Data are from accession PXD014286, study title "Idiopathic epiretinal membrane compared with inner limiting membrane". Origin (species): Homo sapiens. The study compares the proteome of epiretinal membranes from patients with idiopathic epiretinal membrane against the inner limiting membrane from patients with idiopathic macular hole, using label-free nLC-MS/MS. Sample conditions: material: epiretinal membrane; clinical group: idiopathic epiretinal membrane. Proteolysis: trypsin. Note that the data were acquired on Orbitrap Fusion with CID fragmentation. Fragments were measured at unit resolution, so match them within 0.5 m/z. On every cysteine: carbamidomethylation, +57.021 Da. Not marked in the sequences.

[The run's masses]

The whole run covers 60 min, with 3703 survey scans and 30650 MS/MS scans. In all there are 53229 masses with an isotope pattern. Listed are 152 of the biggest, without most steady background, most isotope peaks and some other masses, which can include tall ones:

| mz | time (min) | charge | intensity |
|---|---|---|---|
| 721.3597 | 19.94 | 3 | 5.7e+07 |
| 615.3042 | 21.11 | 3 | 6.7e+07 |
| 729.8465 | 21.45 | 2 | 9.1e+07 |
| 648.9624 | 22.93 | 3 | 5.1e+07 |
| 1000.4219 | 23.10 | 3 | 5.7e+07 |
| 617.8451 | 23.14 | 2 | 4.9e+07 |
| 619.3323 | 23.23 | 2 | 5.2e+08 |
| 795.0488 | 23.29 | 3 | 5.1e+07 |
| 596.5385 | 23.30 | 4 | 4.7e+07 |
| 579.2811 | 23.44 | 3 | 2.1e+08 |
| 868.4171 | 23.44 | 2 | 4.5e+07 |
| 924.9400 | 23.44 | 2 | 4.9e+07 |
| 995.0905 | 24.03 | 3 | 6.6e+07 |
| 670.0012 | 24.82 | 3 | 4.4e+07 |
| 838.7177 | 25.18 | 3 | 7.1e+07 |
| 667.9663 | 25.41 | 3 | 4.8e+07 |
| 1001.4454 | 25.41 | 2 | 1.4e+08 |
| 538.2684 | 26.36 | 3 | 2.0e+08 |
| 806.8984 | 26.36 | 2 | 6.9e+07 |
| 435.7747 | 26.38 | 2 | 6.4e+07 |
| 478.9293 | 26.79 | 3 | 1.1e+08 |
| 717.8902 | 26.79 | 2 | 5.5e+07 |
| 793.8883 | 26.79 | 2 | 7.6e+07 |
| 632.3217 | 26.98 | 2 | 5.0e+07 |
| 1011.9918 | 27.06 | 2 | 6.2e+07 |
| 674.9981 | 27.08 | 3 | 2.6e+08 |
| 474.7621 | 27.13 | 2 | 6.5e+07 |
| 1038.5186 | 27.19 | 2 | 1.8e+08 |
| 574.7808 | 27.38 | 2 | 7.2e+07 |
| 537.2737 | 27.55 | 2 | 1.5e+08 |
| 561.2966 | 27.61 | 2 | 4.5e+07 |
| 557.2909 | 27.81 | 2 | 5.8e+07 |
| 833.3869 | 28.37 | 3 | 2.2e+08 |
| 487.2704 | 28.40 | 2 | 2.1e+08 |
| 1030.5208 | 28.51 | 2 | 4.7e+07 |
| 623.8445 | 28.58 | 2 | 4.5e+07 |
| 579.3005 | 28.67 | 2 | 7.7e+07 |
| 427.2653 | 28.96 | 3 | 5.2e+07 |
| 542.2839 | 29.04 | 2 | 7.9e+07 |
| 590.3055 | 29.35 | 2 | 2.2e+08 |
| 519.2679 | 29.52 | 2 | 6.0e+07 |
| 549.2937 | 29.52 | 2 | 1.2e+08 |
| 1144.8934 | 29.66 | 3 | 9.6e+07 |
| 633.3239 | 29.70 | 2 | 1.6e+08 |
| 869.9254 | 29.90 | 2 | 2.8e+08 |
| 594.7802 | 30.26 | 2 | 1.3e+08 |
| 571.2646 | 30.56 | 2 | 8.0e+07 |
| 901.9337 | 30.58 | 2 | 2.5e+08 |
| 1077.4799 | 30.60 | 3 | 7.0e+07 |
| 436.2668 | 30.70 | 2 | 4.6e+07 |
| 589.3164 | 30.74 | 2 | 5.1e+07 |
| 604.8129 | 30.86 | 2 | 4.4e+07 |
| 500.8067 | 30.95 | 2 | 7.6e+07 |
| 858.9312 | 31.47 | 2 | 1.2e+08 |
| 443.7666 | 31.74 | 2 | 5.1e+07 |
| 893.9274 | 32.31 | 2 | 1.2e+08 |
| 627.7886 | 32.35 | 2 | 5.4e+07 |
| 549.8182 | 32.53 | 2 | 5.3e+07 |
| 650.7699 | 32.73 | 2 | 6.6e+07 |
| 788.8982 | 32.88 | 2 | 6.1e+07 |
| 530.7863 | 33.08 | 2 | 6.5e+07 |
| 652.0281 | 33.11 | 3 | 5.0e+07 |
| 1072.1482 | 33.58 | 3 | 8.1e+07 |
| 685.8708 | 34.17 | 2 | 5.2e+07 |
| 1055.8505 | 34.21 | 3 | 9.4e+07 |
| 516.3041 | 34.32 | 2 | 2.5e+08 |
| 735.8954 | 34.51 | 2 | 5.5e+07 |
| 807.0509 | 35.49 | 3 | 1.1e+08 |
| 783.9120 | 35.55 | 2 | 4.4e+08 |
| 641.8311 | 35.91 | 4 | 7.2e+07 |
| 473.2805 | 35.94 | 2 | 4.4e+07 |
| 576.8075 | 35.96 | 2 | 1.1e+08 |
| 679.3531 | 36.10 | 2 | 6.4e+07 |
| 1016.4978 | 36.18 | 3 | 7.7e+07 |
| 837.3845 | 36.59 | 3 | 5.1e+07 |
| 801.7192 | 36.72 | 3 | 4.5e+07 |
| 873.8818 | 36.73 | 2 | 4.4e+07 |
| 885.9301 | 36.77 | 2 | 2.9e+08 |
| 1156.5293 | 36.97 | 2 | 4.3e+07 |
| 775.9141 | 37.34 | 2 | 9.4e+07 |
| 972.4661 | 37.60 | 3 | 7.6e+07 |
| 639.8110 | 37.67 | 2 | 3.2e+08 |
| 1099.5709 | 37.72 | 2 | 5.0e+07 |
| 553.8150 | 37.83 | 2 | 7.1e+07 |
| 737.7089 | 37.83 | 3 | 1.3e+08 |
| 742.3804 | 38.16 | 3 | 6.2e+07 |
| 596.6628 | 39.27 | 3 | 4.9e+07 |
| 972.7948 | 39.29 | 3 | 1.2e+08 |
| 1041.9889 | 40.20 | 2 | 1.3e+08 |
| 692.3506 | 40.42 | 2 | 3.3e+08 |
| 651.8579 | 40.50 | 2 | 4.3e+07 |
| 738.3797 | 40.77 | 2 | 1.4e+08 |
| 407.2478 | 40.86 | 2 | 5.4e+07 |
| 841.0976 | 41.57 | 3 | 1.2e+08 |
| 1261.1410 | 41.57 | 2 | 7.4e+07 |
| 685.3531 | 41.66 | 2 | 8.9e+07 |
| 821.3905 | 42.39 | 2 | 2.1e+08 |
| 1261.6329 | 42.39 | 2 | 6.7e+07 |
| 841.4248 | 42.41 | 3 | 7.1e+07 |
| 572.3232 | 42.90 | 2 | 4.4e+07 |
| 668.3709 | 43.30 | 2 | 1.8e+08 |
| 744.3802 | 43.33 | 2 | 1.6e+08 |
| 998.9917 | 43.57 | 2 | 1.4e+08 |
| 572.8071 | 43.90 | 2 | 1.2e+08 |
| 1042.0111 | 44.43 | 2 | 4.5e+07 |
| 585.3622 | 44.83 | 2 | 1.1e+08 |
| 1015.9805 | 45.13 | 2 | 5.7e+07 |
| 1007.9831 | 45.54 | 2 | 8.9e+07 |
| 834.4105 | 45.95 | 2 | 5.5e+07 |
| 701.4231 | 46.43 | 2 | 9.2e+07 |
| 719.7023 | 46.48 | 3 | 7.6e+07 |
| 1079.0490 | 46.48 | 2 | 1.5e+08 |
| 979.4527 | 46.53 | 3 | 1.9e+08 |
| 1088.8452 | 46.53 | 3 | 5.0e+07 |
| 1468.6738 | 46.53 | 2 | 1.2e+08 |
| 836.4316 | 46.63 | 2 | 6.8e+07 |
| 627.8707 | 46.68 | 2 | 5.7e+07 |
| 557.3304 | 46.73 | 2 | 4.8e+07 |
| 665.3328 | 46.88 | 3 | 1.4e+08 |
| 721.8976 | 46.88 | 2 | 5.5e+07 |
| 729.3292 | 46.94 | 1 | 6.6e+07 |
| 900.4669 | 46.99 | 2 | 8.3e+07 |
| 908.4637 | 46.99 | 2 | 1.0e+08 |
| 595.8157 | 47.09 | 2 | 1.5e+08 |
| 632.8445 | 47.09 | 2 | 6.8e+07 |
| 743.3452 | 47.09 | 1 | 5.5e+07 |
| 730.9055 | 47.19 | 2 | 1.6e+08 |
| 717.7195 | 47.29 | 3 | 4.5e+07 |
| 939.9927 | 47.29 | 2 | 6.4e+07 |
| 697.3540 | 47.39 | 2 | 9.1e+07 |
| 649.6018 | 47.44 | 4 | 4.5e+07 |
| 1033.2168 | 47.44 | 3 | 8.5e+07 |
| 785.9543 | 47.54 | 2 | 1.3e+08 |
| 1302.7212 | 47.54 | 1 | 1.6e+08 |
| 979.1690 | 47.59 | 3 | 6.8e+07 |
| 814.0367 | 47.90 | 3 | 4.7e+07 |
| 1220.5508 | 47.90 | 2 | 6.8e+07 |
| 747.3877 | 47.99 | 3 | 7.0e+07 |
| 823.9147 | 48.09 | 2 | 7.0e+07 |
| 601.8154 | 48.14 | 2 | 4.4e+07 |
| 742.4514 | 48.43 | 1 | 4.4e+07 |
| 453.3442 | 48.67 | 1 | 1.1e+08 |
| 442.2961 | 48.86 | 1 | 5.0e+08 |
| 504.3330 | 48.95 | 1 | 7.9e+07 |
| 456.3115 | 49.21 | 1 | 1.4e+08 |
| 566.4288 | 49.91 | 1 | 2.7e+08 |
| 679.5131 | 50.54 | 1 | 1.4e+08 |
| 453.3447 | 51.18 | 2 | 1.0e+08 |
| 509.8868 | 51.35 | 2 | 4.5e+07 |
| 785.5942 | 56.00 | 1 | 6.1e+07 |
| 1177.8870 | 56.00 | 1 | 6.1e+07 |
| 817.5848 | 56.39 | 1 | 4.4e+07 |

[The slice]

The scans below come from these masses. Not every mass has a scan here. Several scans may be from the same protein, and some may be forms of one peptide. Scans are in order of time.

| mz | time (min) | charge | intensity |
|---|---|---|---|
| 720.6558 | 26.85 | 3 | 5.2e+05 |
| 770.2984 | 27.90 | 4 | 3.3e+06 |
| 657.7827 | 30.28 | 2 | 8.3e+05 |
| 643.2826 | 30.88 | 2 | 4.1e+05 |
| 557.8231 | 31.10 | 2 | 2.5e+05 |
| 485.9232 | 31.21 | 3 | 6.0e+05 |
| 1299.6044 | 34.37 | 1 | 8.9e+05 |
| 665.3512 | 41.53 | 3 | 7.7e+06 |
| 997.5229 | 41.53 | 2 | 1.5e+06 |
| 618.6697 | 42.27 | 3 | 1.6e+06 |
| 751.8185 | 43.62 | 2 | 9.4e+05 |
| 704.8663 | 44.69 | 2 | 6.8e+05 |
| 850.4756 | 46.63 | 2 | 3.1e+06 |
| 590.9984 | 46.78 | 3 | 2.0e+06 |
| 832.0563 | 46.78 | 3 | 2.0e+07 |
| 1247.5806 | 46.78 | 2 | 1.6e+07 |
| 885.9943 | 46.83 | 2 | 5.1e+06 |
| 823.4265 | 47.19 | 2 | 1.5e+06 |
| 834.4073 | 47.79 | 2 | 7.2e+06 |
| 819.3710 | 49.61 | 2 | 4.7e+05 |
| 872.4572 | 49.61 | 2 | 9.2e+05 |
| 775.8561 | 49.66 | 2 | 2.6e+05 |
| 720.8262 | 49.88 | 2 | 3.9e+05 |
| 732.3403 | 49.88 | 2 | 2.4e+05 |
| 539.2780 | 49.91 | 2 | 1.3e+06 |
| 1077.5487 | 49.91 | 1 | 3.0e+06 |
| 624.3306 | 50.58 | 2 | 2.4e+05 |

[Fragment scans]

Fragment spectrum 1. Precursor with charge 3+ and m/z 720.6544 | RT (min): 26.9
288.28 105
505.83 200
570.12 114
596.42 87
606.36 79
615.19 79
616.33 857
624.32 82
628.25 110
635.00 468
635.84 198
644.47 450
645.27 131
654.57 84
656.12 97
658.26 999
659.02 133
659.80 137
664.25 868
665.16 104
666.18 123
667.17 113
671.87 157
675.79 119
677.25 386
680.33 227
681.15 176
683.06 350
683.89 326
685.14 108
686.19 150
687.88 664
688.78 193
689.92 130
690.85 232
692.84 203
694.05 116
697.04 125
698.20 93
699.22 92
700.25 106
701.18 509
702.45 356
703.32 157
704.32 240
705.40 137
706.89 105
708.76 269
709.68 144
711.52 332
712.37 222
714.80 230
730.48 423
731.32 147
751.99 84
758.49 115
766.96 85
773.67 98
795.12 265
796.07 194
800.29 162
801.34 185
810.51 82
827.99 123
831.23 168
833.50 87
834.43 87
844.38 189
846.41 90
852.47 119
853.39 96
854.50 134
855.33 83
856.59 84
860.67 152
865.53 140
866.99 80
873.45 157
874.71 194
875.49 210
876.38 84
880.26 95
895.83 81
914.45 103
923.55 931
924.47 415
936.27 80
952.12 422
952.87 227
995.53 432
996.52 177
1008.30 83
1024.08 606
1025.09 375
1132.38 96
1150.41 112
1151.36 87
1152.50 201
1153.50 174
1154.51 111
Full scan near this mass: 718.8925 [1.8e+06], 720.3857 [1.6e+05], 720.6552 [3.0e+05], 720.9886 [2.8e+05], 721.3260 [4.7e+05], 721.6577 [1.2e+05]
Possible peptides: {"IGSGPCEGDYGGPLVCEQHK": "99%"}
From: Hepatocyte growth factor (HGF, P14210)
What each peak is: 923.55 (y16++), 664.25 (y18+++), 616.33 (y16+++), 1024.08 (y19++), 701.18 (y5+ or b7+), 635.00 (y17+++), 644.47 (y11++), 995.53 (y18++), 730.48 (y13++ or b15++), 952.12 (y17++), 683.06 (y19+++), 795.12 (y14++), 800.29 (y6+), 873.45 (b9+), 1150.41 (b12+), 1151.36 (b12+ isotope), 810.51 (b16++), 624.32 (b13++), 615.19 (b13-H2O++)

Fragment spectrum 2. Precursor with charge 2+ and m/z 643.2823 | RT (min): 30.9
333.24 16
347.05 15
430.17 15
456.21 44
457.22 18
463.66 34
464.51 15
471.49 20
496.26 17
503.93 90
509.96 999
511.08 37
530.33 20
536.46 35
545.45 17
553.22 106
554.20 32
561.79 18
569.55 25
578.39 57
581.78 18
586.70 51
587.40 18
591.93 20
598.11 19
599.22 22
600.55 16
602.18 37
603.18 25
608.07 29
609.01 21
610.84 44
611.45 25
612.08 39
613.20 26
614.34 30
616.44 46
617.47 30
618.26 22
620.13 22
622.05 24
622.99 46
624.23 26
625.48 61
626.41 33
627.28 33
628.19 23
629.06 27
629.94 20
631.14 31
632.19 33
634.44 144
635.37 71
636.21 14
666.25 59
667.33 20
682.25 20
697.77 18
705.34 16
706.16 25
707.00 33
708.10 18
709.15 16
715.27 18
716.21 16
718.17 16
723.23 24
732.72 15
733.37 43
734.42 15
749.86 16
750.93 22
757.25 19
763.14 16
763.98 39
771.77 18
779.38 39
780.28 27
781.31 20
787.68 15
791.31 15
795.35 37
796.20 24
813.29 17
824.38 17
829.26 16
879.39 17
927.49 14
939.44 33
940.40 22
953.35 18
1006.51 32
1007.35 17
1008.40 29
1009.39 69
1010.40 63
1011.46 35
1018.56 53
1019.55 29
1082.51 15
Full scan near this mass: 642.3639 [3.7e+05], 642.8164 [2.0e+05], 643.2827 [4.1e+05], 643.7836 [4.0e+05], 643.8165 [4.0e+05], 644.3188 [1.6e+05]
Possible peptides: {"CDACLLGYEGK": "90%"}
From: Laminin subunit alpha-1 (LAMA1, P25391)
What each peak is: 634.44 (precursor-H2O++), 553.22 (y5+), 666.25 (y6+), 733.37 (b6+), 779.38 (y7+), 602.18 (b5-H2O+), 939.44 (y8+), 554.20 (y5+ isotope), 940.40 (y8+ isotope), 620.13 (b5+), 667.33 (y6+ isotope), 734.42 (b6+ isotope)

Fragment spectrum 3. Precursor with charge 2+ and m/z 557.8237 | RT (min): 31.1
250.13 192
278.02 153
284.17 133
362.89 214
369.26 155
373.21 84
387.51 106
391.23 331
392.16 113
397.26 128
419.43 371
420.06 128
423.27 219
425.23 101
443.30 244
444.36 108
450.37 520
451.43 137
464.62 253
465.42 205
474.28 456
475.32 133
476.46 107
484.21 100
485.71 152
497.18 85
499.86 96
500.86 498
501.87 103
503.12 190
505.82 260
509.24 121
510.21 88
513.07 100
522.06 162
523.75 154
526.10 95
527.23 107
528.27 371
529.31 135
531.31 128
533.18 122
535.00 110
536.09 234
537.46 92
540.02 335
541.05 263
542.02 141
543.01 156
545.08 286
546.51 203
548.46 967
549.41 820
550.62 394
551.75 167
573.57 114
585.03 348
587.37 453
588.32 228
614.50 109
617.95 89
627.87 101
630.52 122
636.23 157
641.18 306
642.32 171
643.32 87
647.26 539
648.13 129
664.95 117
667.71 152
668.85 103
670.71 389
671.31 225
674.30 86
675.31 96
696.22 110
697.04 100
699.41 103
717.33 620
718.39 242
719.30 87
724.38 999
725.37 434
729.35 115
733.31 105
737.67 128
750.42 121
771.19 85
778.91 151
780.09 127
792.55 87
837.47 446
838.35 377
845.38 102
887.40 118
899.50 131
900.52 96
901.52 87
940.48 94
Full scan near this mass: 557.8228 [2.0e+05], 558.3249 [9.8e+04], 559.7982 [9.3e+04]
Possible peptides: {"NYLHLSVLR": "99%"}
From: Complement C3 (C3, P01024)
What each peak is: 724.38 (y6+), 548.46 (precursor-H2O++), 500.86 (y8++), 474.28 (y4+), 587.37 (y5+), 837.47 (y7+), 725.37 (y6+ isotope), 419.43 (y7++), 528.27 (b4+), 391.23 (b3+), 641.18 (b5+), 588.32 (y5+ isotope), 250.13 (a2+), 369.26 (y3-H2O+), 278.02 (b2+), 529.31 (b4+ isotope), 475.32 (y4+ isotope), 392.16 (b3+ isotope), 940.48 (b8+), 373.21 (b3-H2O+)

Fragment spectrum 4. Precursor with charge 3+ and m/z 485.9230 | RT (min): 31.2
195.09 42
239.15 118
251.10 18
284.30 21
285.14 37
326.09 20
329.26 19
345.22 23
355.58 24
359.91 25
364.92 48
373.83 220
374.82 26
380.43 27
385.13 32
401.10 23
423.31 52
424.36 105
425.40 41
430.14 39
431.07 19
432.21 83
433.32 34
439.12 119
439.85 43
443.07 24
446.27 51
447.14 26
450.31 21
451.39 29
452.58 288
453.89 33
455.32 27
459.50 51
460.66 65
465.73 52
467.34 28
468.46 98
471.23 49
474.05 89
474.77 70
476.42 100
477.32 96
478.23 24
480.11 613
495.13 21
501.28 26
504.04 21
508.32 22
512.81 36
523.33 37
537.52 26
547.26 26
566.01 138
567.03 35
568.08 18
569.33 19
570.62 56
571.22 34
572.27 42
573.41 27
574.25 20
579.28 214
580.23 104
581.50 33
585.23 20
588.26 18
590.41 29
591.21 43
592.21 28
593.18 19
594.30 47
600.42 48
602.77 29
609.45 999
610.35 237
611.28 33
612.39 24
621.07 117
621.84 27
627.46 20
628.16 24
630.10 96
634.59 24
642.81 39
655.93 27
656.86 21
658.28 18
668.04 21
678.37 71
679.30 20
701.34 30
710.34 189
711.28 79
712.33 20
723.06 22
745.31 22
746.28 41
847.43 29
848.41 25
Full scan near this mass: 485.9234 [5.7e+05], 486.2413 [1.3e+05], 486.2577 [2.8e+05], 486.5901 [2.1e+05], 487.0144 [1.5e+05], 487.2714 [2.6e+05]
Possible peptides: {"THSGLIHMFSIGR": "99%"}
From: Carboxypeptidase A6 (CPA6, Q8N4T0)
What each peak is: 609.45 (y11++), 480.11 (precursor-H2O+++), 452.58 (y12+++), 373.83 (b7++), 579.28 (y5+), 710.34 (y6+), 566.01 (y10++), 439.12 (b8++), 239.15 (b2+), 424.36 (y7++), 580.23 (y5+ isotope), 432.21 (y4+), 711.28 (y6+ isotope), 746.28 (b7+), 433.32 (y4+ isotope), 847.43 (y7+), 345.22 (y3+), 326.09 (b3+)

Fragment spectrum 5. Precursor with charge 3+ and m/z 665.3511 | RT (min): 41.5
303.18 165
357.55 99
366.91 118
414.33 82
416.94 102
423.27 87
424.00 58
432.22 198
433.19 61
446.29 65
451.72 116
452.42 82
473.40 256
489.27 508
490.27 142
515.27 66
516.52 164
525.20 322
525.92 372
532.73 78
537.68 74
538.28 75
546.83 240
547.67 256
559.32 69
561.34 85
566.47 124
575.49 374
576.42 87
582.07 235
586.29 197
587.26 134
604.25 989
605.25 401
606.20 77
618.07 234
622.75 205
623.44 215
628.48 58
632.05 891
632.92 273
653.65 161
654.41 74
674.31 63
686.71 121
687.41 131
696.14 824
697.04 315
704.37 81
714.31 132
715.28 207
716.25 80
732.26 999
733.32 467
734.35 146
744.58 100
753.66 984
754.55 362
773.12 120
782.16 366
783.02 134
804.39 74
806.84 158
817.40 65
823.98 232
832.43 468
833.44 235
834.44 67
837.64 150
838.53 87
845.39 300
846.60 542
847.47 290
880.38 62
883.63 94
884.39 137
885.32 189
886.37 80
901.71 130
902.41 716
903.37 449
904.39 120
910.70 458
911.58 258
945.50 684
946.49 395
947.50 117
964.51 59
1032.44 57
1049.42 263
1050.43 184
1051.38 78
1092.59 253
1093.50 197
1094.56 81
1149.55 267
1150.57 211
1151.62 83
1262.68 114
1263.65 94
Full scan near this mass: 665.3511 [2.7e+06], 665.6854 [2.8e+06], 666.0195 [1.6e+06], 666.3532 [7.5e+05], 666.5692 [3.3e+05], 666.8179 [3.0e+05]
Possible peptides: {"KVEGTAFVIFGIQDGEQR": "99%"}
From: Complement C3 (C3, P01024)
What each peak is: 732.26 (y6+), 604.25 (y5+), 753.66 (b14++), 632.05 (b12++), 696.14 (b13++), 902.41 (y8+), 945.50 (b9+), 846.60 (b16++), 489.27 (y4+), 832.43 (b8+), 910.70 (b17++), 903.37 (y8+ isotope), 605.25 (y5+ isotope), 946.49 (b9+ isotope), 575.49 (b11++), 782.16 (b15++), 525.20 (y9++), 845.39 (y7+), 1149.55 (b11+), 1049.42 (y9+), 473.40 (b9++), 1092.59 (b10+), 546.83 (b10++), 833.44 (b8+ isotope), 582.07 (y10++), 1150.57 (b11+ isotope), 715.28 (y6-NH3+ or b7-H2O+), 432.22 (y3+), 586.29 (b6+), 1093.50 (b10+ isotope), 1050.43 (y9+ isotope), 303.18 (y2+), 490.27 (y4+ isotope), 884.39 (y8-H2O+ or y16++), 714.31 (y6-H2O+), 566.47 (b11-H2O++), 451.72 (y8++), 1262.68 (b12+), 416.94 (b8++), 1263.65 (b12+ isotope), 423.27 (y7++), 537.68 (b10-H2O++), 804.39 (a8+), 515.27 (b5+), 433.19 (y3+ isotope), 1032.44 (y9-NH3+)

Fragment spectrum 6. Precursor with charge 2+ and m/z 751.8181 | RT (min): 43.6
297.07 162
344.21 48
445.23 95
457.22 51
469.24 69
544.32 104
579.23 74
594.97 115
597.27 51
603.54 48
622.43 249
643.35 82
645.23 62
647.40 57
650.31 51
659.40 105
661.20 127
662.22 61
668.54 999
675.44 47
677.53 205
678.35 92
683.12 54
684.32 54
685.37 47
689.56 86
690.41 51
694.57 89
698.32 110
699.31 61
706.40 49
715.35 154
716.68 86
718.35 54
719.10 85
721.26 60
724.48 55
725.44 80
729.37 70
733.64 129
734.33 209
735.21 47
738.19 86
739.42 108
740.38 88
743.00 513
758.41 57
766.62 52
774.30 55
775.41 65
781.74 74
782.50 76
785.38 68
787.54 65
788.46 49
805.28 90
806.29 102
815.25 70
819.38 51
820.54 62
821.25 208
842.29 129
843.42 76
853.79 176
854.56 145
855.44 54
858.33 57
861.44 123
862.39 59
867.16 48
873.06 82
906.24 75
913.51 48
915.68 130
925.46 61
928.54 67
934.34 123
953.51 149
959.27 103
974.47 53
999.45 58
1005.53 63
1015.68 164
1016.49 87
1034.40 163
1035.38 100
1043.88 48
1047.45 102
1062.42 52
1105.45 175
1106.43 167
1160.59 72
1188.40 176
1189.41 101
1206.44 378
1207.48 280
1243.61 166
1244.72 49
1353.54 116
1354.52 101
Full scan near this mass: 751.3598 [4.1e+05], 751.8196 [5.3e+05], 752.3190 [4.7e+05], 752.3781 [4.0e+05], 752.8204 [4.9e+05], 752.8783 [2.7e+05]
Possible peptides: {"YYGGGYGSTQATFM": "99%"}
From: Complement C3 (C3, P01024)
What each peak is: 743.00 (precursor-H2O++), 1206.44 (b12+), 1207.48 (b12+ isotope), 1188.40 (b12-H2O+), 1105.45 (b11+), 1034.40 (b10+), 297.07 (y2+), 842.29 (y8+), 661.20 (b6+), 1353.54 (b13+), 698.32 (y6+), 1354.52 (b13+ isotope), 1035.38 (b10+ isotope), 805.28 (b8+), 843.42 (y8+ isotope), 906.24 (b9+), 579.23 (y5-H2O+), 469.24 (y4+), 785.38 (y7+), 1005.53 (y9+), 699.31 (y6+ isotope), 662.22 (b6+ isotope), 718.35 (b7+), 1062.42 (y10+), 597.27 (y5+)

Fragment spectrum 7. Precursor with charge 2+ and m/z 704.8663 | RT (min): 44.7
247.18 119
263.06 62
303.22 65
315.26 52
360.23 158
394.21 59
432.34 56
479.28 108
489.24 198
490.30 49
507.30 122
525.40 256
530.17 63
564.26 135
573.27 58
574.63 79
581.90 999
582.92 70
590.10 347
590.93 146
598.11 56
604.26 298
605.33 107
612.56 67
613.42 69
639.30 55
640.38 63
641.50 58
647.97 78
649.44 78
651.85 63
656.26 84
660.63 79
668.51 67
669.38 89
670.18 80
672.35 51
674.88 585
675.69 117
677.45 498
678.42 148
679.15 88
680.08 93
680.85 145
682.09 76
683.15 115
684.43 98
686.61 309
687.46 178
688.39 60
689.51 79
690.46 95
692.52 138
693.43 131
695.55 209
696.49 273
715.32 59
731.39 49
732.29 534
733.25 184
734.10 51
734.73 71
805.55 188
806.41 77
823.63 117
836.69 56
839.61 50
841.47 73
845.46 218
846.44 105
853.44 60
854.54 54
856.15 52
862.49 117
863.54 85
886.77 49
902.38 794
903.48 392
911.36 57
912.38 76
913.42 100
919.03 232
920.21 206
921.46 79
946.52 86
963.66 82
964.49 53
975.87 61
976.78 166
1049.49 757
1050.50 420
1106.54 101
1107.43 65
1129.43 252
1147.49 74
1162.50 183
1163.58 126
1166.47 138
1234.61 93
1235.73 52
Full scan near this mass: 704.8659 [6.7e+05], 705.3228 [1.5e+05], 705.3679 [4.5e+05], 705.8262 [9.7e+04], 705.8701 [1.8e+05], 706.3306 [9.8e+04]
Compared with scan 5, the neutral mass is about 585.31 Da lighter. The peaks in common include that scan's y3+, y5+, y6+, y7+, y8+, y9+, y9++ and y10++. Shifted by that mass: scan 5's b8+ to 247.18 (b2+ here), b9+ to 360.23 (b3+ here), b10+ to 507.30 (b4+ here), b11+ to 564.26 (b5+ here), b12+ to 677.45 (b6+ here).
Possible peptides: {"FVIFGIQDGEQR": "99%"}
From: Complement C3 (C3, P01024)
What each peak is: 581.90 (y10++), 902.38 (y8+), 1049.49 (y9+), 732.29 (y6+), 677.45 (b6+), 1050.50 (y9+ isotope), 903.48 (y8+ isotope), 604.26 (y5+), 525.40 (y9++), 845.46 (y7+), 489.24 (y4+ or b4-H2O+), 805.55 (b7+), 733.25 (y6+ isotope), 1162.50 (y10+), 360.23 (b3+), 678.42 (b6+ isotope), 564.26 (b5+), 1163.58 (y10+ isotope), 507.30 (b4+), 247.18 (b2+), 479.28 (a4+), 605.33 (y5+ isotope), 846.44 (y7+ isotope), 1106.54 (b10+), 1234.61 (b11+), 649.44 (a6+), 806.41 (b7+ isotope), 303.22 (y2+), 1107.43 (b10+ isotope), 715.32 (y6-NH3+), 432.34 (y3+), 1235.73 (b11+ isotope)

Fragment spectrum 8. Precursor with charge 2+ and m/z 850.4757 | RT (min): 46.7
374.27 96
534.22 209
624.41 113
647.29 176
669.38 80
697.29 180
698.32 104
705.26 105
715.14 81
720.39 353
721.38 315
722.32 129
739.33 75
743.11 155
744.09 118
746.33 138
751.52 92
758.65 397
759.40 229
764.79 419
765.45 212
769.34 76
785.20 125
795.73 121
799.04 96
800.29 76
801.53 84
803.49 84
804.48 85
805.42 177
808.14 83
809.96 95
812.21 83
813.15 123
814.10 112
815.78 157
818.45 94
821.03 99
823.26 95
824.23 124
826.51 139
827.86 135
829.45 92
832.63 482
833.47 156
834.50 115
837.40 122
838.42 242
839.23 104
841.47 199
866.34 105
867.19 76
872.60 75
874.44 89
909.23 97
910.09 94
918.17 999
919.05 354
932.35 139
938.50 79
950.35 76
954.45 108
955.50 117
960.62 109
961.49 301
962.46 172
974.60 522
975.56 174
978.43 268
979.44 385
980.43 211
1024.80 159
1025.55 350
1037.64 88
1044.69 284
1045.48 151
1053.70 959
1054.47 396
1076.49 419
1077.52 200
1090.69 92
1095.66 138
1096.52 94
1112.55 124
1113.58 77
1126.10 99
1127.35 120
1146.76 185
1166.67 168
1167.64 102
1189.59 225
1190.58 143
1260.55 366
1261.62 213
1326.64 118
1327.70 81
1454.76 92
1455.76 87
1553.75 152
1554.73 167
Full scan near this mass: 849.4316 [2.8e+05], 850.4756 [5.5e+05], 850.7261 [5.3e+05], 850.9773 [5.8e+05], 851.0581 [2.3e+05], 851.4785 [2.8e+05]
Possible peptides: {"VNLIAIDSQVLCGAVK": "99%"}
From: Complement C3 (C3, P01024)
What each peak is: 1053.70 (b10+), 1076.49 (y10+), 1260.55 (y12+), 961.49 (y9+), 1189.59 (y11+), 1261.62 (y12+ isotope), 534.22 (y5+), 1077.52 (y10+ isotope), 841.47 (precursor-H2O++), 647.29 (y6+), 962.46 (y9+ isotope), 1166.67 (b11+), 1554.73 (b15+ isotope), 1553.75 (b15+), 1190.58 (y11+ isotope), 826.51 (b8+), 746.33 (y7+), 1326.64 (b12+), 624.41 (b6+), 954.45 (b9+), 1167.64 (b11+ isotope), 374.27 (y4+), 1454.76 (b14+), 874.44 (y8+), 1455.76 (b14+ isotope), 1327.70 (b12+ isotope), 739.33 (b7+)

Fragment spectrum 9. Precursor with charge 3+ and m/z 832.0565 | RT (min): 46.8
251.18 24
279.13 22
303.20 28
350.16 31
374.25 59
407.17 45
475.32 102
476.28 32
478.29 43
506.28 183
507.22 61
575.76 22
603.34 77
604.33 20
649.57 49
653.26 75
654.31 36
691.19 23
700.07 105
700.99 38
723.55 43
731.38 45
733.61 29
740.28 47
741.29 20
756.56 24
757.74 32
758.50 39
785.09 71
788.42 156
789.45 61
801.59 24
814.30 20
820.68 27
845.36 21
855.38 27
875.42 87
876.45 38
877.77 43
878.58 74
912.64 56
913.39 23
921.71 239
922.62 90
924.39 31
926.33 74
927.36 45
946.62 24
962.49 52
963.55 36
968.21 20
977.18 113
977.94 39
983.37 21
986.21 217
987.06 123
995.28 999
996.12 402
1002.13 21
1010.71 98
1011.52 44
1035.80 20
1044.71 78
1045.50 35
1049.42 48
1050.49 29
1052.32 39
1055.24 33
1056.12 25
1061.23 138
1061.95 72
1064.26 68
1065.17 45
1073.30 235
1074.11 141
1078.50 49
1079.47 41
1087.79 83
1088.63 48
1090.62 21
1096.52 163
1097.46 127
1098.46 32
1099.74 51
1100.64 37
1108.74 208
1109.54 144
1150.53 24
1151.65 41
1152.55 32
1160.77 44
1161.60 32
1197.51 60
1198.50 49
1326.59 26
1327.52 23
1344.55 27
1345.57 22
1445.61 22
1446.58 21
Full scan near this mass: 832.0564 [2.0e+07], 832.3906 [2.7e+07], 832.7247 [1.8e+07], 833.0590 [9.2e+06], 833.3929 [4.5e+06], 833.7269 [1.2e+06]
Possible peptides: {"DYAGVFSDAGLTFTSSSGQQTAQR": "99%"}
From: Complement C3 (C3, P01024)
What each peak is: 995.28 (y19++), 921.71 (y18++), 1073.30 (y21++), 986.21 (y19-H2O++), 1108.74 (y22++), 506.28 (b5+), 1096.52 (b11+), 788.42 (y7+), 1061.23 (b21++), 1097.46 (b11+ isotope), 700.07 (y13++), 475.32 (y4+), 1010.71 (b20++), 875.42 (y8+), 1087.79 (b22-H2O++), 1044.71 (y20++), 603.34 (y5+), 653.26 (b6+), 926.33 (b9+), 785.09 (y15++), 507.22 (b5+ isotope), 789.45 (y7+ isotope), 1197.51 (b12+), 374.25 (y3+), 962.49 (y9+), 1078.50 (b11-H2O+), 1198.50 (b12+ isotope), 1049.42 (y10+), 740.28 (b7+), 407.17 (b4+), 927.36 (b9+ isotope), 731.38 (y6+), 1079.47 (b11-H2O+ isotope), 876.45 (y8+ isotope), 654.31 (b6+ isotope), 963.55 (y9+ isotope), 476.28 (y4+ isotope), 350.16 (b3+), 1050.49 (y10+ isotope), 303.20 (y2+), 855.38 (b8+), 1344.55 (b13+), 1326.59 (b13-H2O+), 1150.53 (y11+), 756.56 (y14++), 251.18 (a2+), 1327.52 (b13-H2O+ isotope), 1345.57 (b13+ isotope), 279.13 (b2+), 1445.61 (b14+), 1446.58 (b14+ isotope), 983.37 (b10+), 604.33 (y5+ isotope), 741.29 (b7+ isotope)

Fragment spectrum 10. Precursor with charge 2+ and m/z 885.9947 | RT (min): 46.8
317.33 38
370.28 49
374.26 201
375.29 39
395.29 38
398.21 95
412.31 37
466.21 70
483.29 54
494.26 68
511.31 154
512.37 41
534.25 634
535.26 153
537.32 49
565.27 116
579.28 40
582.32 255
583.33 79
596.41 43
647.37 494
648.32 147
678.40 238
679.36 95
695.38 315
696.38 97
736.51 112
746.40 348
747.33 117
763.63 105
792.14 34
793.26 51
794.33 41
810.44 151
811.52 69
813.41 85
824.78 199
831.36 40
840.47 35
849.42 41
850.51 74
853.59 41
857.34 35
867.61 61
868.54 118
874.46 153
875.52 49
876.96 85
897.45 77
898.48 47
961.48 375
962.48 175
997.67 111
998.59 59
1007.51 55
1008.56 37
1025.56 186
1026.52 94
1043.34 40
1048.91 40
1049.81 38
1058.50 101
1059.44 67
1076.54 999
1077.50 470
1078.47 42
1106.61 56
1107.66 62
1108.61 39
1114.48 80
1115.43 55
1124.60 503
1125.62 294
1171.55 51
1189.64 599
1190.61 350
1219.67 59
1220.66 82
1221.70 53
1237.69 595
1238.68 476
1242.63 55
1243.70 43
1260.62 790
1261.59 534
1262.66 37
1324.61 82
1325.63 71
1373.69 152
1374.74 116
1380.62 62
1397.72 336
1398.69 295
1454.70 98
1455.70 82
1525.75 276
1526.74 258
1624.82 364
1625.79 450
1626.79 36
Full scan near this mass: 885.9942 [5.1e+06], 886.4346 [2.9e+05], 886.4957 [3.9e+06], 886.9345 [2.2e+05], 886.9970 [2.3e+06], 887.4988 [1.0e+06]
Against scan 8, this peptide measures about 71.04 Da heavier. The peaks in common include that scan's y5+, y6+, y7+, y8+, y9+, y10+, y11+ and y12+. Moved by the same mass: scan 8's b6+ to 695.38 (b7+ here), b7+ to 810.44 (b8+ here), b8+ to 897.45 (b9+ here), b9+ to 1025.56 (b10+ here), b10+ to 1124.60 (b11+ here).
Possible peptides: {"AVNLIAIDSQVLCGAVK": "99%"}
From: Complement C3 (C3, P01024)
What each peak is: 1076.54 (y10+), 1260.62 (y12+), 534.25 (y5+), 1189.64 (y11+), 1237.69 (b12+), 1261.59 (y12+ isotope), 1124.60 (b11+), 647.37 (y6+), 1238.68 (b12+ isotope), 1077.50 (y10+ isotope), 1625.79 (b16+ isotope), 961.48 (y9+), 1624.82 (b16+), 1190.61 (y11+ isotope), 746.40 (y7+), 1397.72 (b13+), 695.38 (b7+), 1398.69 (b13+ isotope), 1125.62 (b11+ isotope), 1525.75 (b15+), 1526.74 (b15+ isotope), 582.32 (b6+), 678.40 (b7-NH3+), 374.26 (y4+), 1025.56 (b10+), 962.48 (y9+ isotope), 511.31 (b5+), 535.26 (y5+ isotope), 874.46 (y8+), 1373.69 (y13+), 810.44 (b8+), 648.32 (y6+ isotope), 747.33 (y7+ isotope), 565.27 (b6-NH3+), 1374.74 (y13+ isotope), 1058.50 (y10-H2O+), 1454.70 (b14+), 696.38 (b7+ isotope), 398.21 (b4+), 679.36 (b7-NH3+ isotope), 1026.52 (b10+ isotope), 876.96 (precursor-H2O++), 1220.66 (b12-NH3+), 1455.70 (b14+ isotope), 583.33 (b6+ isotope), 897.45 (b9+), 850.51 (y16++), 811.52 (b8+ isotope), 494.26 (b5-NH3+), 1380.62 (b13-NH3+), 1107.66 (b11-NH3+), 1219.67 (b12-H2O+), 1106.61 (b11-H2O+), 1007.51 (b10-H2O+), 1242.63 (y12-H2O+), 483.29 (a5+), 1221.70 (b12-NH3+ isotope), 1171.55 (y11-H2O+), 370.28 (a4+), 875.52 (y8+ isotope), 898.48 (b9+ isotope), 512.37 (b5+ isotope), 375.29 (y4+ isotope), 1108.61 (b11-NH3+ isotope), 317.33 (y3+), 857.34 (y8-NH3+)

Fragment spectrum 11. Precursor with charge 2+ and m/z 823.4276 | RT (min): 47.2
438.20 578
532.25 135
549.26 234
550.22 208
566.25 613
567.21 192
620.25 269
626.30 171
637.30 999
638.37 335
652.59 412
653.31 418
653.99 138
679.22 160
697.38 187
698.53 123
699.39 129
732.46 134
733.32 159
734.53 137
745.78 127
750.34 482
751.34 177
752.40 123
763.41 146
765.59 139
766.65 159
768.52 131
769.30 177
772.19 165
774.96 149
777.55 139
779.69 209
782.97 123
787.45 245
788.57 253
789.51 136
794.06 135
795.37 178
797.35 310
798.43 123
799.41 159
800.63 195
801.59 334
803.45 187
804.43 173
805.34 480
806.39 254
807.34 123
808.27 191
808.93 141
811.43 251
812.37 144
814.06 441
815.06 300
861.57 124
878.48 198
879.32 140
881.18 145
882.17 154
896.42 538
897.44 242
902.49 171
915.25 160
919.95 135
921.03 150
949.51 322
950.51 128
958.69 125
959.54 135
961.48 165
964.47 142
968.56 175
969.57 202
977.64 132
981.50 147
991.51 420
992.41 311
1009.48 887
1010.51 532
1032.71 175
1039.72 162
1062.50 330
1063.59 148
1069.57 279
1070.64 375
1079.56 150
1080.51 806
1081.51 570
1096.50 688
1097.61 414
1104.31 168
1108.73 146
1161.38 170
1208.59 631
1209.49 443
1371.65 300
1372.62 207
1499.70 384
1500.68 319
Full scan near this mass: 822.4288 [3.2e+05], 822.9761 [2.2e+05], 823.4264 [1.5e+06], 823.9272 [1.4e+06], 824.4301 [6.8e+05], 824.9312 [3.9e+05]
Possible peptides: {"ATFMVFQALAQYQK": "99%"}
From: Complement C3 (C3, P01024)
What each peak is: 637.30 (y5+), 1009.48 (b9+), 1080.51 (b10+), 1096.50 (y9+), 1208.59 (b11+), 566.25 (y4+), 438.20 (y3+), 1081.51 (b10+ isotope), 896.42 (b8+), 1010.51 (b9+ isotope), 750.34 (y6+), 1209.49 (b11+ isotope), 814.06 (precursor-H2O++), 991.51 (b9-H2O+), 1097.61 (y9+ isotope), 1499.70 (b13+), 638.37 (y5+ isotope), 1062.50 (b10-H2O+), 949.51 (y8+), 1500.68 (b13+ isotope), 992.41 (b9-H2O+ isotope), 1371.65 (b12+), 620.25 (y5-NH3+), 897.44 (b8+ isotope), 549.26 (y4-NH3+ or y9++), 550.22 (b5+), 1372.62 (b12+ isotope), 878.48 (b8-H2O+), 567.21 (y4+ isotope), 697.38 (b6+), 751.34 (y6+ isotope), 679.22 (b6-H2O+), 733.32 (y6-NH3+), 1079.56 (y9-NH3+), 1063.59 (b10-H2O+ isotope), 879.32 (b8-H2O+ isotope), 532.25 (b5-H2O+), 950.51 (y8+ isotope)

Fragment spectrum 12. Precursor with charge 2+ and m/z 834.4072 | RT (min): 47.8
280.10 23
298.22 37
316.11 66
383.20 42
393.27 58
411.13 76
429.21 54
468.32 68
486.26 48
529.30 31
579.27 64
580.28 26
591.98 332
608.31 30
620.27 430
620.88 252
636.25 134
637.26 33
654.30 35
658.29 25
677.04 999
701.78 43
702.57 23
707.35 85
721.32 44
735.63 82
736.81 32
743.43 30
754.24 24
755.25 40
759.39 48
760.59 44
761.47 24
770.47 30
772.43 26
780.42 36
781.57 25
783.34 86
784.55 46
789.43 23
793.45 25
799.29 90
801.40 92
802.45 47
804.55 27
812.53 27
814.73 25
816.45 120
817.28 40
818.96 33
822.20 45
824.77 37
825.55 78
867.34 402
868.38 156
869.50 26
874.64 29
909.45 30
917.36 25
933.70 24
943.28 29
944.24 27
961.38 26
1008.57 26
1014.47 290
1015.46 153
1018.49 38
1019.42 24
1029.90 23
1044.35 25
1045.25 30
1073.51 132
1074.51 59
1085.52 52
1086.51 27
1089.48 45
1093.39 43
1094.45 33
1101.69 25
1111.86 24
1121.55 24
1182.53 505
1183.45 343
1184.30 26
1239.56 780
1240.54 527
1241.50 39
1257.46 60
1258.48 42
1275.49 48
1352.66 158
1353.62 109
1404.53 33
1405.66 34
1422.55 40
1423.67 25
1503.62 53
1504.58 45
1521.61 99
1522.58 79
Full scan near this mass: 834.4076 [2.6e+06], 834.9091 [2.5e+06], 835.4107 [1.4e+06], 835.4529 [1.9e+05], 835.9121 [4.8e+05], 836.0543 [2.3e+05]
Possible peptides: {"EWIGPAFCQWFVK": "99%"}
From: Carboxypeptidase A6 (CPA6, Q8N4T0)
What each peak is: 677.04 (y11++), 1239.56 (y10+), 1240.54 (y10+ isotope), 1182.53 (y9+), 620.27 (y10++), 867.34 (y6+), 1183.45 (y9+ isotope), 591.98 (y9++), 1014.47 (y7+), 1352.66 (y11+), 868.38 (y6+ isotope), 1015.46 (y7+ isotope), 636.25 (b6-H2O+), 1353.62 (y11+ isotope), 1521.61 (b12+), 801.40 (b7+), 783.34 (b7-H2O+), 707.35 (y5+), 1522.58 (b12+ isotope), 411.13 (b3-H2O+), 316.11 (b2+), 579.27 (y4+), 1257.46 (b10-H2O+), 393.27 (y3+), 429.21 (b3+), 1503.62 (b12-H2O+), 1085.52 (y8+), 1275.49 (b10+), 486.26 (b4+), 802.45 (b7+ isotope), 1089.48 (b9+), 1422.55 (b11+), 654.30 (b6+), 1405.66 (b11-NH3+), 637.26 (b6-H2O+ isotope), 1404.53 (b11-H2O+), 943.28 (b8-H2O+), 1086.51 (y8+ isotope), 961.38 (b8+), 580.28 (y4+ isotope), 1423.67 (b11+ isotope)

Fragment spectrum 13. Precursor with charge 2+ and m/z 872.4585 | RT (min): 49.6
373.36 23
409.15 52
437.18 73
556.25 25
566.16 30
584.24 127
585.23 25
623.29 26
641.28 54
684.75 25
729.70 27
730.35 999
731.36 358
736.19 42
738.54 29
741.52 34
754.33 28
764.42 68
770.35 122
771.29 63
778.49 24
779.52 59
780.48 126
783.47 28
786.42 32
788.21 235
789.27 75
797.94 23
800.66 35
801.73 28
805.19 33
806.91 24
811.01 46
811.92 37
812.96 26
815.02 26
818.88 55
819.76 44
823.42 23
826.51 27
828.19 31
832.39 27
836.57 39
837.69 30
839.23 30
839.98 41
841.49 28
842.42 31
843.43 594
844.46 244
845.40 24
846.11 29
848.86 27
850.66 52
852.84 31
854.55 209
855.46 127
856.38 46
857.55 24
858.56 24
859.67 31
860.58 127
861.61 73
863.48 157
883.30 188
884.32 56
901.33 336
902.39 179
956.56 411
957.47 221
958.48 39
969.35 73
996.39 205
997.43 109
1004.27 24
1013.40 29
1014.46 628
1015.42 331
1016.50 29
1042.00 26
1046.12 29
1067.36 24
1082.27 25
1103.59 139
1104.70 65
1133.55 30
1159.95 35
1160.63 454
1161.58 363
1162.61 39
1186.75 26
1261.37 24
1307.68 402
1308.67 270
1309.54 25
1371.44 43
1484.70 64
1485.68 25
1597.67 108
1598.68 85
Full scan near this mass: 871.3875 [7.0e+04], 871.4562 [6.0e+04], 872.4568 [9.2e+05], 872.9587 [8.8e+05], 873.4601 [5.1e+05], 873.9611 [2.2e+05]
Possible peptides: {"DTGYFGFLLPEMLIK": "99%"}
From: Carboxypeptidase A6 (CPA6, Q8N4T0)
What each peak is: 730.35 (y6+), 1014.46 (b9+), 843.43 (y7+), 1160.63 (y10+), 956.56 (y8+), 1307.68 (y11+), 1161.58 (y10+ isotope), 731.36 (y6+ isotope), 901.33 (b8+), 1015.42 (b9+ isotope), 1308.67 (y11+ isotope), 844.46 (y7+ isotope), 788.21 (b7+), 957.47 (y8+ isotope), 996.39 (b9-H2O+), 883.30 (b8-H2O+), 902.39 (b8+ isotope), 863.48 (precursor-H2O++), 1103.59 (y9+), 584.24 (b5+), 770.35 (b7-H2O+), 997.43 (b9-H2O+ isotope), 1597.67 (b14+), 1598.68 (b14+ isotope), 789.27 (b7+ isotope), 437.18 (b4+), 1104.70 (y9+ isotope), 1484.70 (b13+), 771.29 (b7-H2O+ isotope), 884.32 (b8-H2O+ isotope), 641.28 (b6+), 409.15 (a4+), 566.16 (b5-H2O+), 826.51 (y7-NH3+), 585.23 (b5+ isotope), 556.25 (a5+), 1485.68 (b13+ isotope), 373.36 (y3+)

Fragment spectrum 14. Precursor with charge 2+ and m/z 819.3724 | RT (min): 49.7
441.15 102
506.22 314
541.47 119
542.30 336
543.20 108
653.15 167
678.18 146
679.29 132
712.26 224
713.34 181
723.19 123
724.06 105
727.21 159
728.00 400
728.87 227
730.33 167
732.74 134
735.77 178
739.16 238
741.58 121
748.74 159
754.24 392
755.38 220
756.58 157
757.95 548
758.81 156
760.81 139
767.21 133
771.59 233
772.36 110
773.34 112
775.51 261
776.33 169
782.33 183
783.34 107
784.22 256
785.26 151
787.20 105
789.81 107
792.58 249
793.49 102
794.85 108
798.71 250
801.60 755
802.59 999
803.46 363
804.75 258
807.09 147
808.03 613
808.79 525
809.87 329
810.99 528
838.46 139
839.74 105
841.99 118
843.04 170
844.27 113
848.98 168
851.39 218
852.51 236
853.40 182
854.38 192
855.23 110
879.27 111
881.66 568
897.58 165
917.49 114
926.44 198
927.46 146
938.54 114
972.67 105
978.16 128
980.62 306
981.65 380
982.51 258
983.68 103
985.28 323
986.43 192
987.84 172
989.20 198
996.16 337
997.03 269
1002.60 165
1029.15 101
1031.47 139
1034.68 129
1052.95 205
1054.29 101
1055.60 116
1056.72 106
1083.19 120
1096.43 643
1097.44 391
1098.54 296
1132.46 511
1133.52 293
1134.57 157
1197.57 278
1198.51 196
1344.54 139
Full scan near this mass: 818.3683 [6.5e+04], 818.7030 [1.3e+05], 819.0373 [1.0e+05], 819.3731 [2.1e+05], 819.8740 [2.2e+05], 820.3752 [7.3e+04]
Against scan 9, this peptide measures about 856.42 Da lighter. The peaks in common include scan 9's b5+, b6+, b9+, b11+, b12+ and b13+.
Possible peptides: {"DYAGVFSDAGLTFTSS": "70%"}
From: Complement C3 (C3, P01024), if the peptide is right
What each peak is: 1096.43 (b11+), 1132.46 (y11+), 1097.44 (b11+ isotope), 542.30 (y5+), 985.28 (y10+), 506.22 (b5+), 1133.52 (y11+ isotope), 1197.57 (b12+), 712.26 (y7+ or a7+), 926.44 (b9+), 1198.51 (b12+ isotope), 986.43 (y10+ isotope), 653.15 (b6+), 927.46 (b9+ isotope), 1344.54 (b13+), 543.20 (y5+ isotope), 441.15 (y4+)

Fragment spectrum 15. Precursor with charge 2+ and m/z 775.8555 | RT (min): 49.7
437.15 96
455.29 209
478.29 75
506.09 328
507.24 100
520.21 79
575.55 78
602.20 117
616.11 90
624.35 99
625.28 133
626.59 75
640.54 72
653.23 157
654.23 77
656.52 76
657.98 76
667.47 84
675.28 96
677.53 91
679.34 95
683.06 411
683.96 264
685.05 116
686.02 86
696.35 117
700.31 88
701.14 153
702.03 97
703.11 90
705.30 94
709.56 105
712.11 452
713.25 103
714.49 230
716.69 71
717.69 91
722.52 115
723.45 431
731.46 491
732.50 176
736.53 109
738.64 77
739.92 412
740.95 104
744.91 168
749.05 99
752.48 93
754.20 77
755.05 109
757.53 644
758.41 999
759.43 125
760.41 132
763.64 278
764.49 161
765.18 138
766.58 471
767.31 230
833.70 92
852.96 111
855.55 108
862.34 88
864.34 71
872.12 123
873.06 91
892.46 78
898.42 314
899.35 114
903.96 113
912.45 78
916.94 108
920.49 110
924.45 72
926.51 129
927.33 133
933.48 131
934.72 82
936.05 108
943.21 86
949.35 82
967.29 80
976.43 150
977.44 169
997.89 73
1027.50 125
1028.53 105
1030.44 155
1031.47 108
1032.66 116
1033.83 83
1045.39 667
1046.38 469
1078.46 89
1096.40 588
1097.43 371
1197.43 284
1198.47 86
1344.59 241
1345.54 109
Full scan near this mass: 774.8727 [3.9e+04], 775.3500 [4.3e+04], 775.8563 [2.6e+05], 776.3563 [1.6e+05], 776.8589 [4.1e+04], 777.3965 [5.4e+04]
Compared with scan 9, the neutral mass is about 943.45 Da lighter. Shared peaks include scan 9's b5+, b6+, b11+, b12+ and b13+.
Possible peptides: {"DYAGVFSDAGLTFTS": "99%"}
From: Complement C3 (C3, P01024)
What each peak is: 1045.39 (y10+), 1096.40 (b11+), 766.58 (precursor-H2O++), 1046.38 (y10+ isotope), 1097.43 (b11+ isotope), 506.09 (b5+), 898.42 (y9+), 1197.43 (b12+), 1344.59 (b13+), 455.29 (y4+), 653.23 (b6+), 625.28 (y6+), 696.35 (y7+), 899.35 (y9+ isotope), 1345.54 (b13+ isotope), 507.24 (b5+ isotope), 437.15 (y4-H2O+), 1078.46 (b11-H2O+), 1198.47 (b12+ isotope), 654.23 (b6+ isotope), 478.29 (a5+)

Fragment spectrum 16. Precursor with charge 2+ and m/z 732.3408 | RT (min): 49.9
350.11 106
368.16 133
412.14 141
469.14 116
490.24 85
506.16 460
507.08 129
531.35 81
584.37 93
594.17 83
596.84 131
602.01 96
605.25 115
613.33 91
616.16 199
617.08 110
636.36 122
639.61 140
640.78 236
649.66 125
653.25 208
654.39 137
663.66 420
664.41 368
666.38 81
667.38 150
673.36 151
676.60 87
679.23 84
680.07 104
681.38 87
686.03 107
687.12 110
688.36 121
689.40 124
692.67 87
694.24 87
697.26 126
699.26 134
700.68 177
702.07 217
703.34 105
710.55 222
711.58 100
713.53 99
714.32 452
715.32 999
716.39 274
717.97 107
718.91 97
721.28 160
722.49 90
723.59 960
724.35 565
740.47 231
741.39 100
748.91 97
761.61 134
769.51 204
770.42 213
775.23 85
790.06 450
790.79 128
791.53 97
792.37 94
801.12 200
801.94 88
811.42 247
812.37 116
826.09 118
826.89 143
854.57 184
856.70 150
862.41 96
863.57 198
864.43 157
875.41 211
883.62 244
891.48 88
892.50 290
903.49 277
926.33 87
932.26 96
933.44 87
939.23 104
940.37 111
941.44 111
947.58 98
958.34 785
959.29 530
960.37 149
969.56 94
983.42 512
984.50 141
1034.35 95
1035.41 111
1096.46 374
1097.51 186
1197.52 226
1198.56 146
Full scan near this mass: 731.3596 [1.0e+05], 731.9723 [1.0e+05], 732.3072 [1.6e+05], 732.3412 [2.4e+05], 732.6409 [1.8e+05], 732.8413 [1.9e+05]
Compared with scan 15, the neutral mass is about 87.03 Da lighter. Shared peaks include scan 15's b5+, b6+, b11+ and b12+. Moved by the same mass: scan 15's y4+ to 368.16 (y3+ here), y9+ to 811.42 (y8+ here), y10+ to 958.34 (y9+ here).
Possible peptides: {"DYAGVFSDAGLTFT": "99%"}
From: Complement C3 (C3, P01024)
What each peak is: 723.59 (precursor-H2O++), 958.34 (y9+), 724.35 (y7+), 959.29 (y9+ isotope), 983.42 (b10+), 506.16 (b5+), 1096.46 (b11+), 811.42 (y8+), 1197.52 (b12+), 653.25 (b6+), 1097.51 (b11+ isotope), 1198.56 (b12+ isotope), 984.50 (b10+ isotope), 368.16 (y3+), 507.08 (b5+ isotope), 812.37 (y8+ isotope), 940.37 (y9-H2O+), 350.11 (b3+), 926.33 (b9+)

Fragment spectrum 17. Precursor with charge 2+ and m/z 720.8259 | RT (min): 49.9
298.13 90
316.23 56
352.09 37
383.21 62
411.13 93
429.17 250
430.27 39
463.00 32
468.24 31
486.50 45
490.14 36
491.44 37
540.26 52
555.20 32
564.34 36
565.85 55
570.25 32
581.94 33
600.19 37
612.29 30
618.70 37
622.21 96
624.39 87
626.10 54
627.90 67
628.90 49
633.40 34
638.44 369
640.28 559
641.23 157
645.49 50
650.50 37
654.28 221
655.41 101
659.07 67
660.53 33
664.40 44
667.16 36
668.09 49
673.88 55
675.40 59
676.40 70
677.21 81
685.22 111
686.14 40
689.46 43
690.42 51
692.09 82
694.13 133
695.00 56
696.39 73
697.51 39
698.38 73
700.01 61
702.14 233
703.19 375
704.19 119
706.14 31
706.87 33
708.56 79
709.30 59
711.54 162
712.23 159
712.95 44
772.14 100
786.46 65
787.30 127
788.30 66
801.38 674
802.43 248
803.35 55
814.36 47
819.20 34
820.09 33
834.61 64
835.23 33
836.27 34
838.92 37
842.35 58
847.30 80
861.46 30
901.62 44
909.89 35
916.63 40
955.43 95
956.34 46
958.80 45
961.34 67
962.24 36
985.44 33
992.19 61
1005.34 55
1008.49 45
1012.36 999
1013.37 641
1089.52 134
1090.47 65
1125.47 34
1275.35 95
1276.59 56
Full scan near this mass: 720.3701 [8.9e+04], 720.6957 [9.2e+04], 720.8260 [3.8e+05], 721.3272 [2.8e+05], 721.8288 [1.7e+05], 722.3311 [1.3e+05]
Against scan 12, the neutral mass is about 227.16 Da lighter. Recurring here: that scan's b2+, b3+, b6+, b7+, b8+ and b9+. Moved by the same mass: that scan's y4+ to 352.09 (y2+ here), y6+ to 640.28 (y4+ here), y7+ to 787.30 (y5+ here), y9+ to 955.43 (y7+ here), y10+ to 1012.36 (y8+ here).
Possible peptides: {"EWIGPAFCQWF": "99%"}
From: Carboxypeptidase A6 (CPA6, Q8N4T0)
What each peak is: 1012.36 (y8+), 801.38 (b7+), 1013.37 (y8+ isotope), 640.28 (y4+), 429.17 (b3+), 802.43 (b7+ isotope), 654.28 (b6+), 641.23 (y4+ isotope), 1089.52 (b9+), 787.30 (y5+), 655.41 (b6+ isotope), 622.21 (y4-H2O+), 955.43 (y7+), 411.13 (b3-H2O+), 298.13 (b2-H2O+), 961.34 (b8+), 788.30 (y5+ isotope), 1090.47 (b9+ isotope), 316.23 (b2+), 956.34 (y7+ isotope), 430.27 (b3+ isotope), 352.09 (y2+), 962.24 (b8+ isotope), 1125.47 (y9+), 468.24 (b4-H2O+)

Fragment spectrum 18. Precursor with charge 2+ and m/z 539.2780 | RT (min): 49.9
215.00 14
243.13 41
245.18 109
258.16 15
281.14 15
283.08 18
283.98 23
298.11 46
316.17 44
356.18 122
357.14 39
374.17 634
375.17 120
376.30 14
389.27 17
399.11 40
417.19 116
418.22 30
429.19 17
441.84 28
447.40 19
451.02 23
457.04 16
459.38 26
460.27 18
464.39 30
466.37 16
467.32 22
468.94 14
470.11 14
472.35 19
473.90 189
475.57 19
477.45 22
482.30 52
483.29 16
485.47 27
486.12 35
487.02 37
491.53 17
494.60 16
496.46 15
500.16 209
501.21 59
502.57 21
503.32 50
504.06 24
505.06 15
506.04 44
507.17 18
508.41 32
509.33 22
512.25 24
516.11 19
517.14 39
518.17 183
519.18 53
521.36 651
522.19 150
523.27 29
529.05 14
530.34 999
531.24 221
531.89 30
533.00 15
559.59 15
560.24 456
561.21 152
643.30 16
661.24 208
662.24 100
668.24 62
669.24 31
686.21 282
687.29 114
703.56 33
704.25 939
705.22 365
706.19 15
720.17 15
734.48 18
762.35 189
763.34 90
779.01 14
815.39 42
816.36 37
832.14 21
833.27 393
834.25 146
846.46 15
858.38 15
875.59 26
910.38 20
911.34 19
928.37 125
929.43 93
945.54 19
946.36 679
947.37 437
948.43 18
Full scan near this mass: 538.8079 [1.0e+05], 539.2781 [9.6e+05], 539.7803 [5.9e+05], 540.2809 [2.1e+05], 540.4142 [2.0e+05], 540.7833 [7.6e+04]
Possible peptides: {"DSITTWEIL": "99%"}
From: Complement C3 (C3, P01024)
What each peak is: 530.34 (precursor-H2O++), 704.25 (b6+), 946.36 (b8+), 374.17 (y3+), 560.24 (y4+), 947.37 (b8+ isotope), 833.27 (b7+), 705.22 (b6+ isotope), 686.21 (b6-H2O+), 500.16 (b5-H2O+), 661.24 (y5+), 762.35 (y6+), 518.17 (b5+), 561.21 (y4+ isotope), 834.25 (b7+ isotope), 928.37 (b8-H2O+), 356.18 (y3-H2O+), 375.17 (y3+ isotope), 417.19 (b4+), 687.29 (b6-H2O+ isotope), 245.18 (y2+), 662.24 (y5+ isotope), 929.43 (b8-H2O+ isotope), 763.34 (y6+ isotope), 501.21 (b5-H2O+ isotope), 519.18 (b5+ isotope), 298.11 (b3-H2O+), 316.17 (b3+), 815.39 (b7-H2O+), 399.11 (b4-H2O+), 418.22 (b4+ isotope)

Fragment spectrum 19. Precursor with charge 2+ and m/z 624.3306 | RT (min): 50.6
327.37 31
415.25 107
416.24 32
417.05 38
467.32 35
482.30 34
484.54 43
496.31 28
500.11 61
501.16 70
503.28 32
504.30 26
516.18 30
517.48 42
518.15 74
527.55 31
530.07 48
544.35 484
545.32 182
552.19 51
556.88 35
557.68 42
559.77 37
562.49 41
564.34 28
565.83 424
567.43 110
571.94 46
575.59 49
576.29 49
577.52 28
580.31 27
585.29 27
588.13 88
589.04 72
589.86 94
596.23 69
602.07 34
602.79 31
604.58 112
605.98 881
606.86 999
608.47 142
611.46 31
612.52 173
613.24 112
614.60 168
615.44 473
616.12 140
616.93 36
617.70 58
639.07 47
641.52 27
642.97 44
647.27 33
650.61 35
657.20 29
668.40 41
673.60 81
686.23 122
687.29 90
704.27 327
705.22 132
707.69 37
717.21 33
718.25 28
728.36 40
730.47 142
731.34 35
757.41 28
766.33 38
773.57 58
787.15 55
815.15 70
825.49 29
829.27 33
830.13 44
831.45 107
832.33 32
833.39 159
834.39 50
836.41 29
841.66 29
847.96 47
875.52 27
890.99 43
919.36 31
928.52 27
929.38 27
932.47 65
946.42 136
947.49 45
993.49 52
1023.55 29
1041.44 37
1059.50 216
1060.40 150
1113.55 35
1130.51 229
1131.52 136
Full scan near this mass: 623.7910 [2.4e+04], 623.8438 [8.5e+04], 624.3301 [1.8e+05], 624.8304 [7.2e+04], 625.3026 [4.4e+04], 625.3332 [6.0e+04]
Relative to scan 18, this peptide measures about 170.11 Da heavier. Shared peaks include scan 18's b5+, b6+, b7+ and b8+. Moved by the same mass: that scan's y2+ to 415.25 (y4+ here), y3+ to 544.35 (y5+ here), y4+ to 730.47 (y6+ here), y5+ to 831.45 (y7+ here), y6+ to 932.47 (y8+ here).
Possible peptides: {"DSITTWEILAV": "99%"}
From: Complement C3 (C3, P01024)
What each peak is: 544.35 (y5+), 615.44 (precursor-H2O++), 704.27 (b6+), 1130.51 (b10+), 1059.50 (b9+), 545.32 (y5+ isotope), 833.39 (b7+), 1060.40 (b9+ isotope), 730.47 (y6+), 1131.52 (b10+ isotope), 946.42 (b8+), 705.22 (b6+ isotope), 686.23 (b6-H2O+), 415.25 (y4+), 831.45 (y7+), 518.15 (b5+), 932.47 (y8+), 834.39 (b7+ isotope), 947.49 (b8+ isotope), 731.34 (y6+ isotope), 832.33 (y7+ isotope), 416.24 (y4+ isotope)

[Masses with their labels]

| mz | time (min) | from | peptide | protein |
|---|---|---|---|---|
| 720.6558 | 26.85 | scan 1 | IGSGPCEGDYGGPLVCEQHK | HGF |
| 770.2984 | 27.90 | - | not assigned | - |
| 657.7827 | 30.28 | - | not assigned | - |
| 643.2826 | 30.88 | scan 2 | CDACLLGYEGK | LAMA1 |
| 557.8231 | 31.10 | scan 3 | NYLHLSVLR | C3 |
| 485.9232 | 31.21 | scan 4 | THSGLIHMFSIGR | CPA6 |
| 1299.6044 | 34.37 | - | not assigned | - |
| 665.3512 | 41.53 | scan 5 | KVEGTAFVIFGIQDGEQR | C3 |
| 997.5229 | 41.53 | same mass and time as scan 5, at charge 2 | KVEGTAFVIFGIQDGEQR | C3 |
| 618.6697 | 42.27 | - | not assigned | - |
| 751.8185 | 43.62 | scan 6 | YYGGGYGSTQATFM | C3 |
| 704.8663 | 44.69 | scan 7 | FVIFGIQDGEQR | C3 |
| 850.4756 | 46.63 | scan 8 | VNLIAIDSQVLCGAVK | C3 |
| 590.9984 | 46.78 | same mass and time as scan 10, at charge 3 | AVNLIAIDSQVLCGAVK | C3 |
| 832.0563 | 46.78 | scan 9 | DYAGVFSDAGLTFTSSSGQQTAQR | C3 |
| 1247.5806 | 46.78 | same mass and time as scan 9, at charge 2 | DYAGVFSDAGLTFTSSSGQQTAQR | C3 |
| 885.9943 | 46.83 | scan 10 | AVNLIAIDSQVLCGAVK | C3 |
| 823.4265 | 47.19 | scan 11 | ATFMVFQALAQYQK | C3 |
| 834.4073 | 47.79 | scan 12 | EWIGPAFCQWFVK | CPA6 |
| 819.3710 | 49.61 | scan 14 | DYAGVFSDAGLTFTSS (uncertain) | C3, if the peptide is right |
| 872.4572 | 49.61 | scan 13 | DTGYFGFLLPEMLIK | CPA6 |
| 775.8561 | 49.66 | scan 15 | DYAGVFSDAGLTFTS | C3 |
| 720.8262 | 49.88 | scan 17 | EWIGPAFCQWF | CPA6 |
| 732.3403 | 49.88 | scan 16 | DYAGVFSDAGLTFT | C3 |
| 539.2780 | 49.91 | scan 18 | DSITTWEIL | C3 |
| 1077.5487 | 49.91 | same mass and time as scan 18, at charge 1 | DSITTWEIL | C3 |
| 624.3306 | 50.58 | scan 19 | DSITTWEILAV | C3 |

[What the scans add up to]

- Scans 3, 5, 6, 7, 8, 9, 10, 11, 15, 16, 18 and 19: 12 peptides of Complement C3 (C3, P01024). These scans cover residues 264-281, 454-462, 634-657, 797-807, 1089-1105 and 1261-1284 of its 1663 residues. Scan 14 may belong here too.
- Scans 4, 12, 13 and 17: 4 peptides of Carboxypeptidase A6 (CPA6, Q8N4T0). These scans cover residues 155-167, 199-211 and 401-415 of its 437 residues.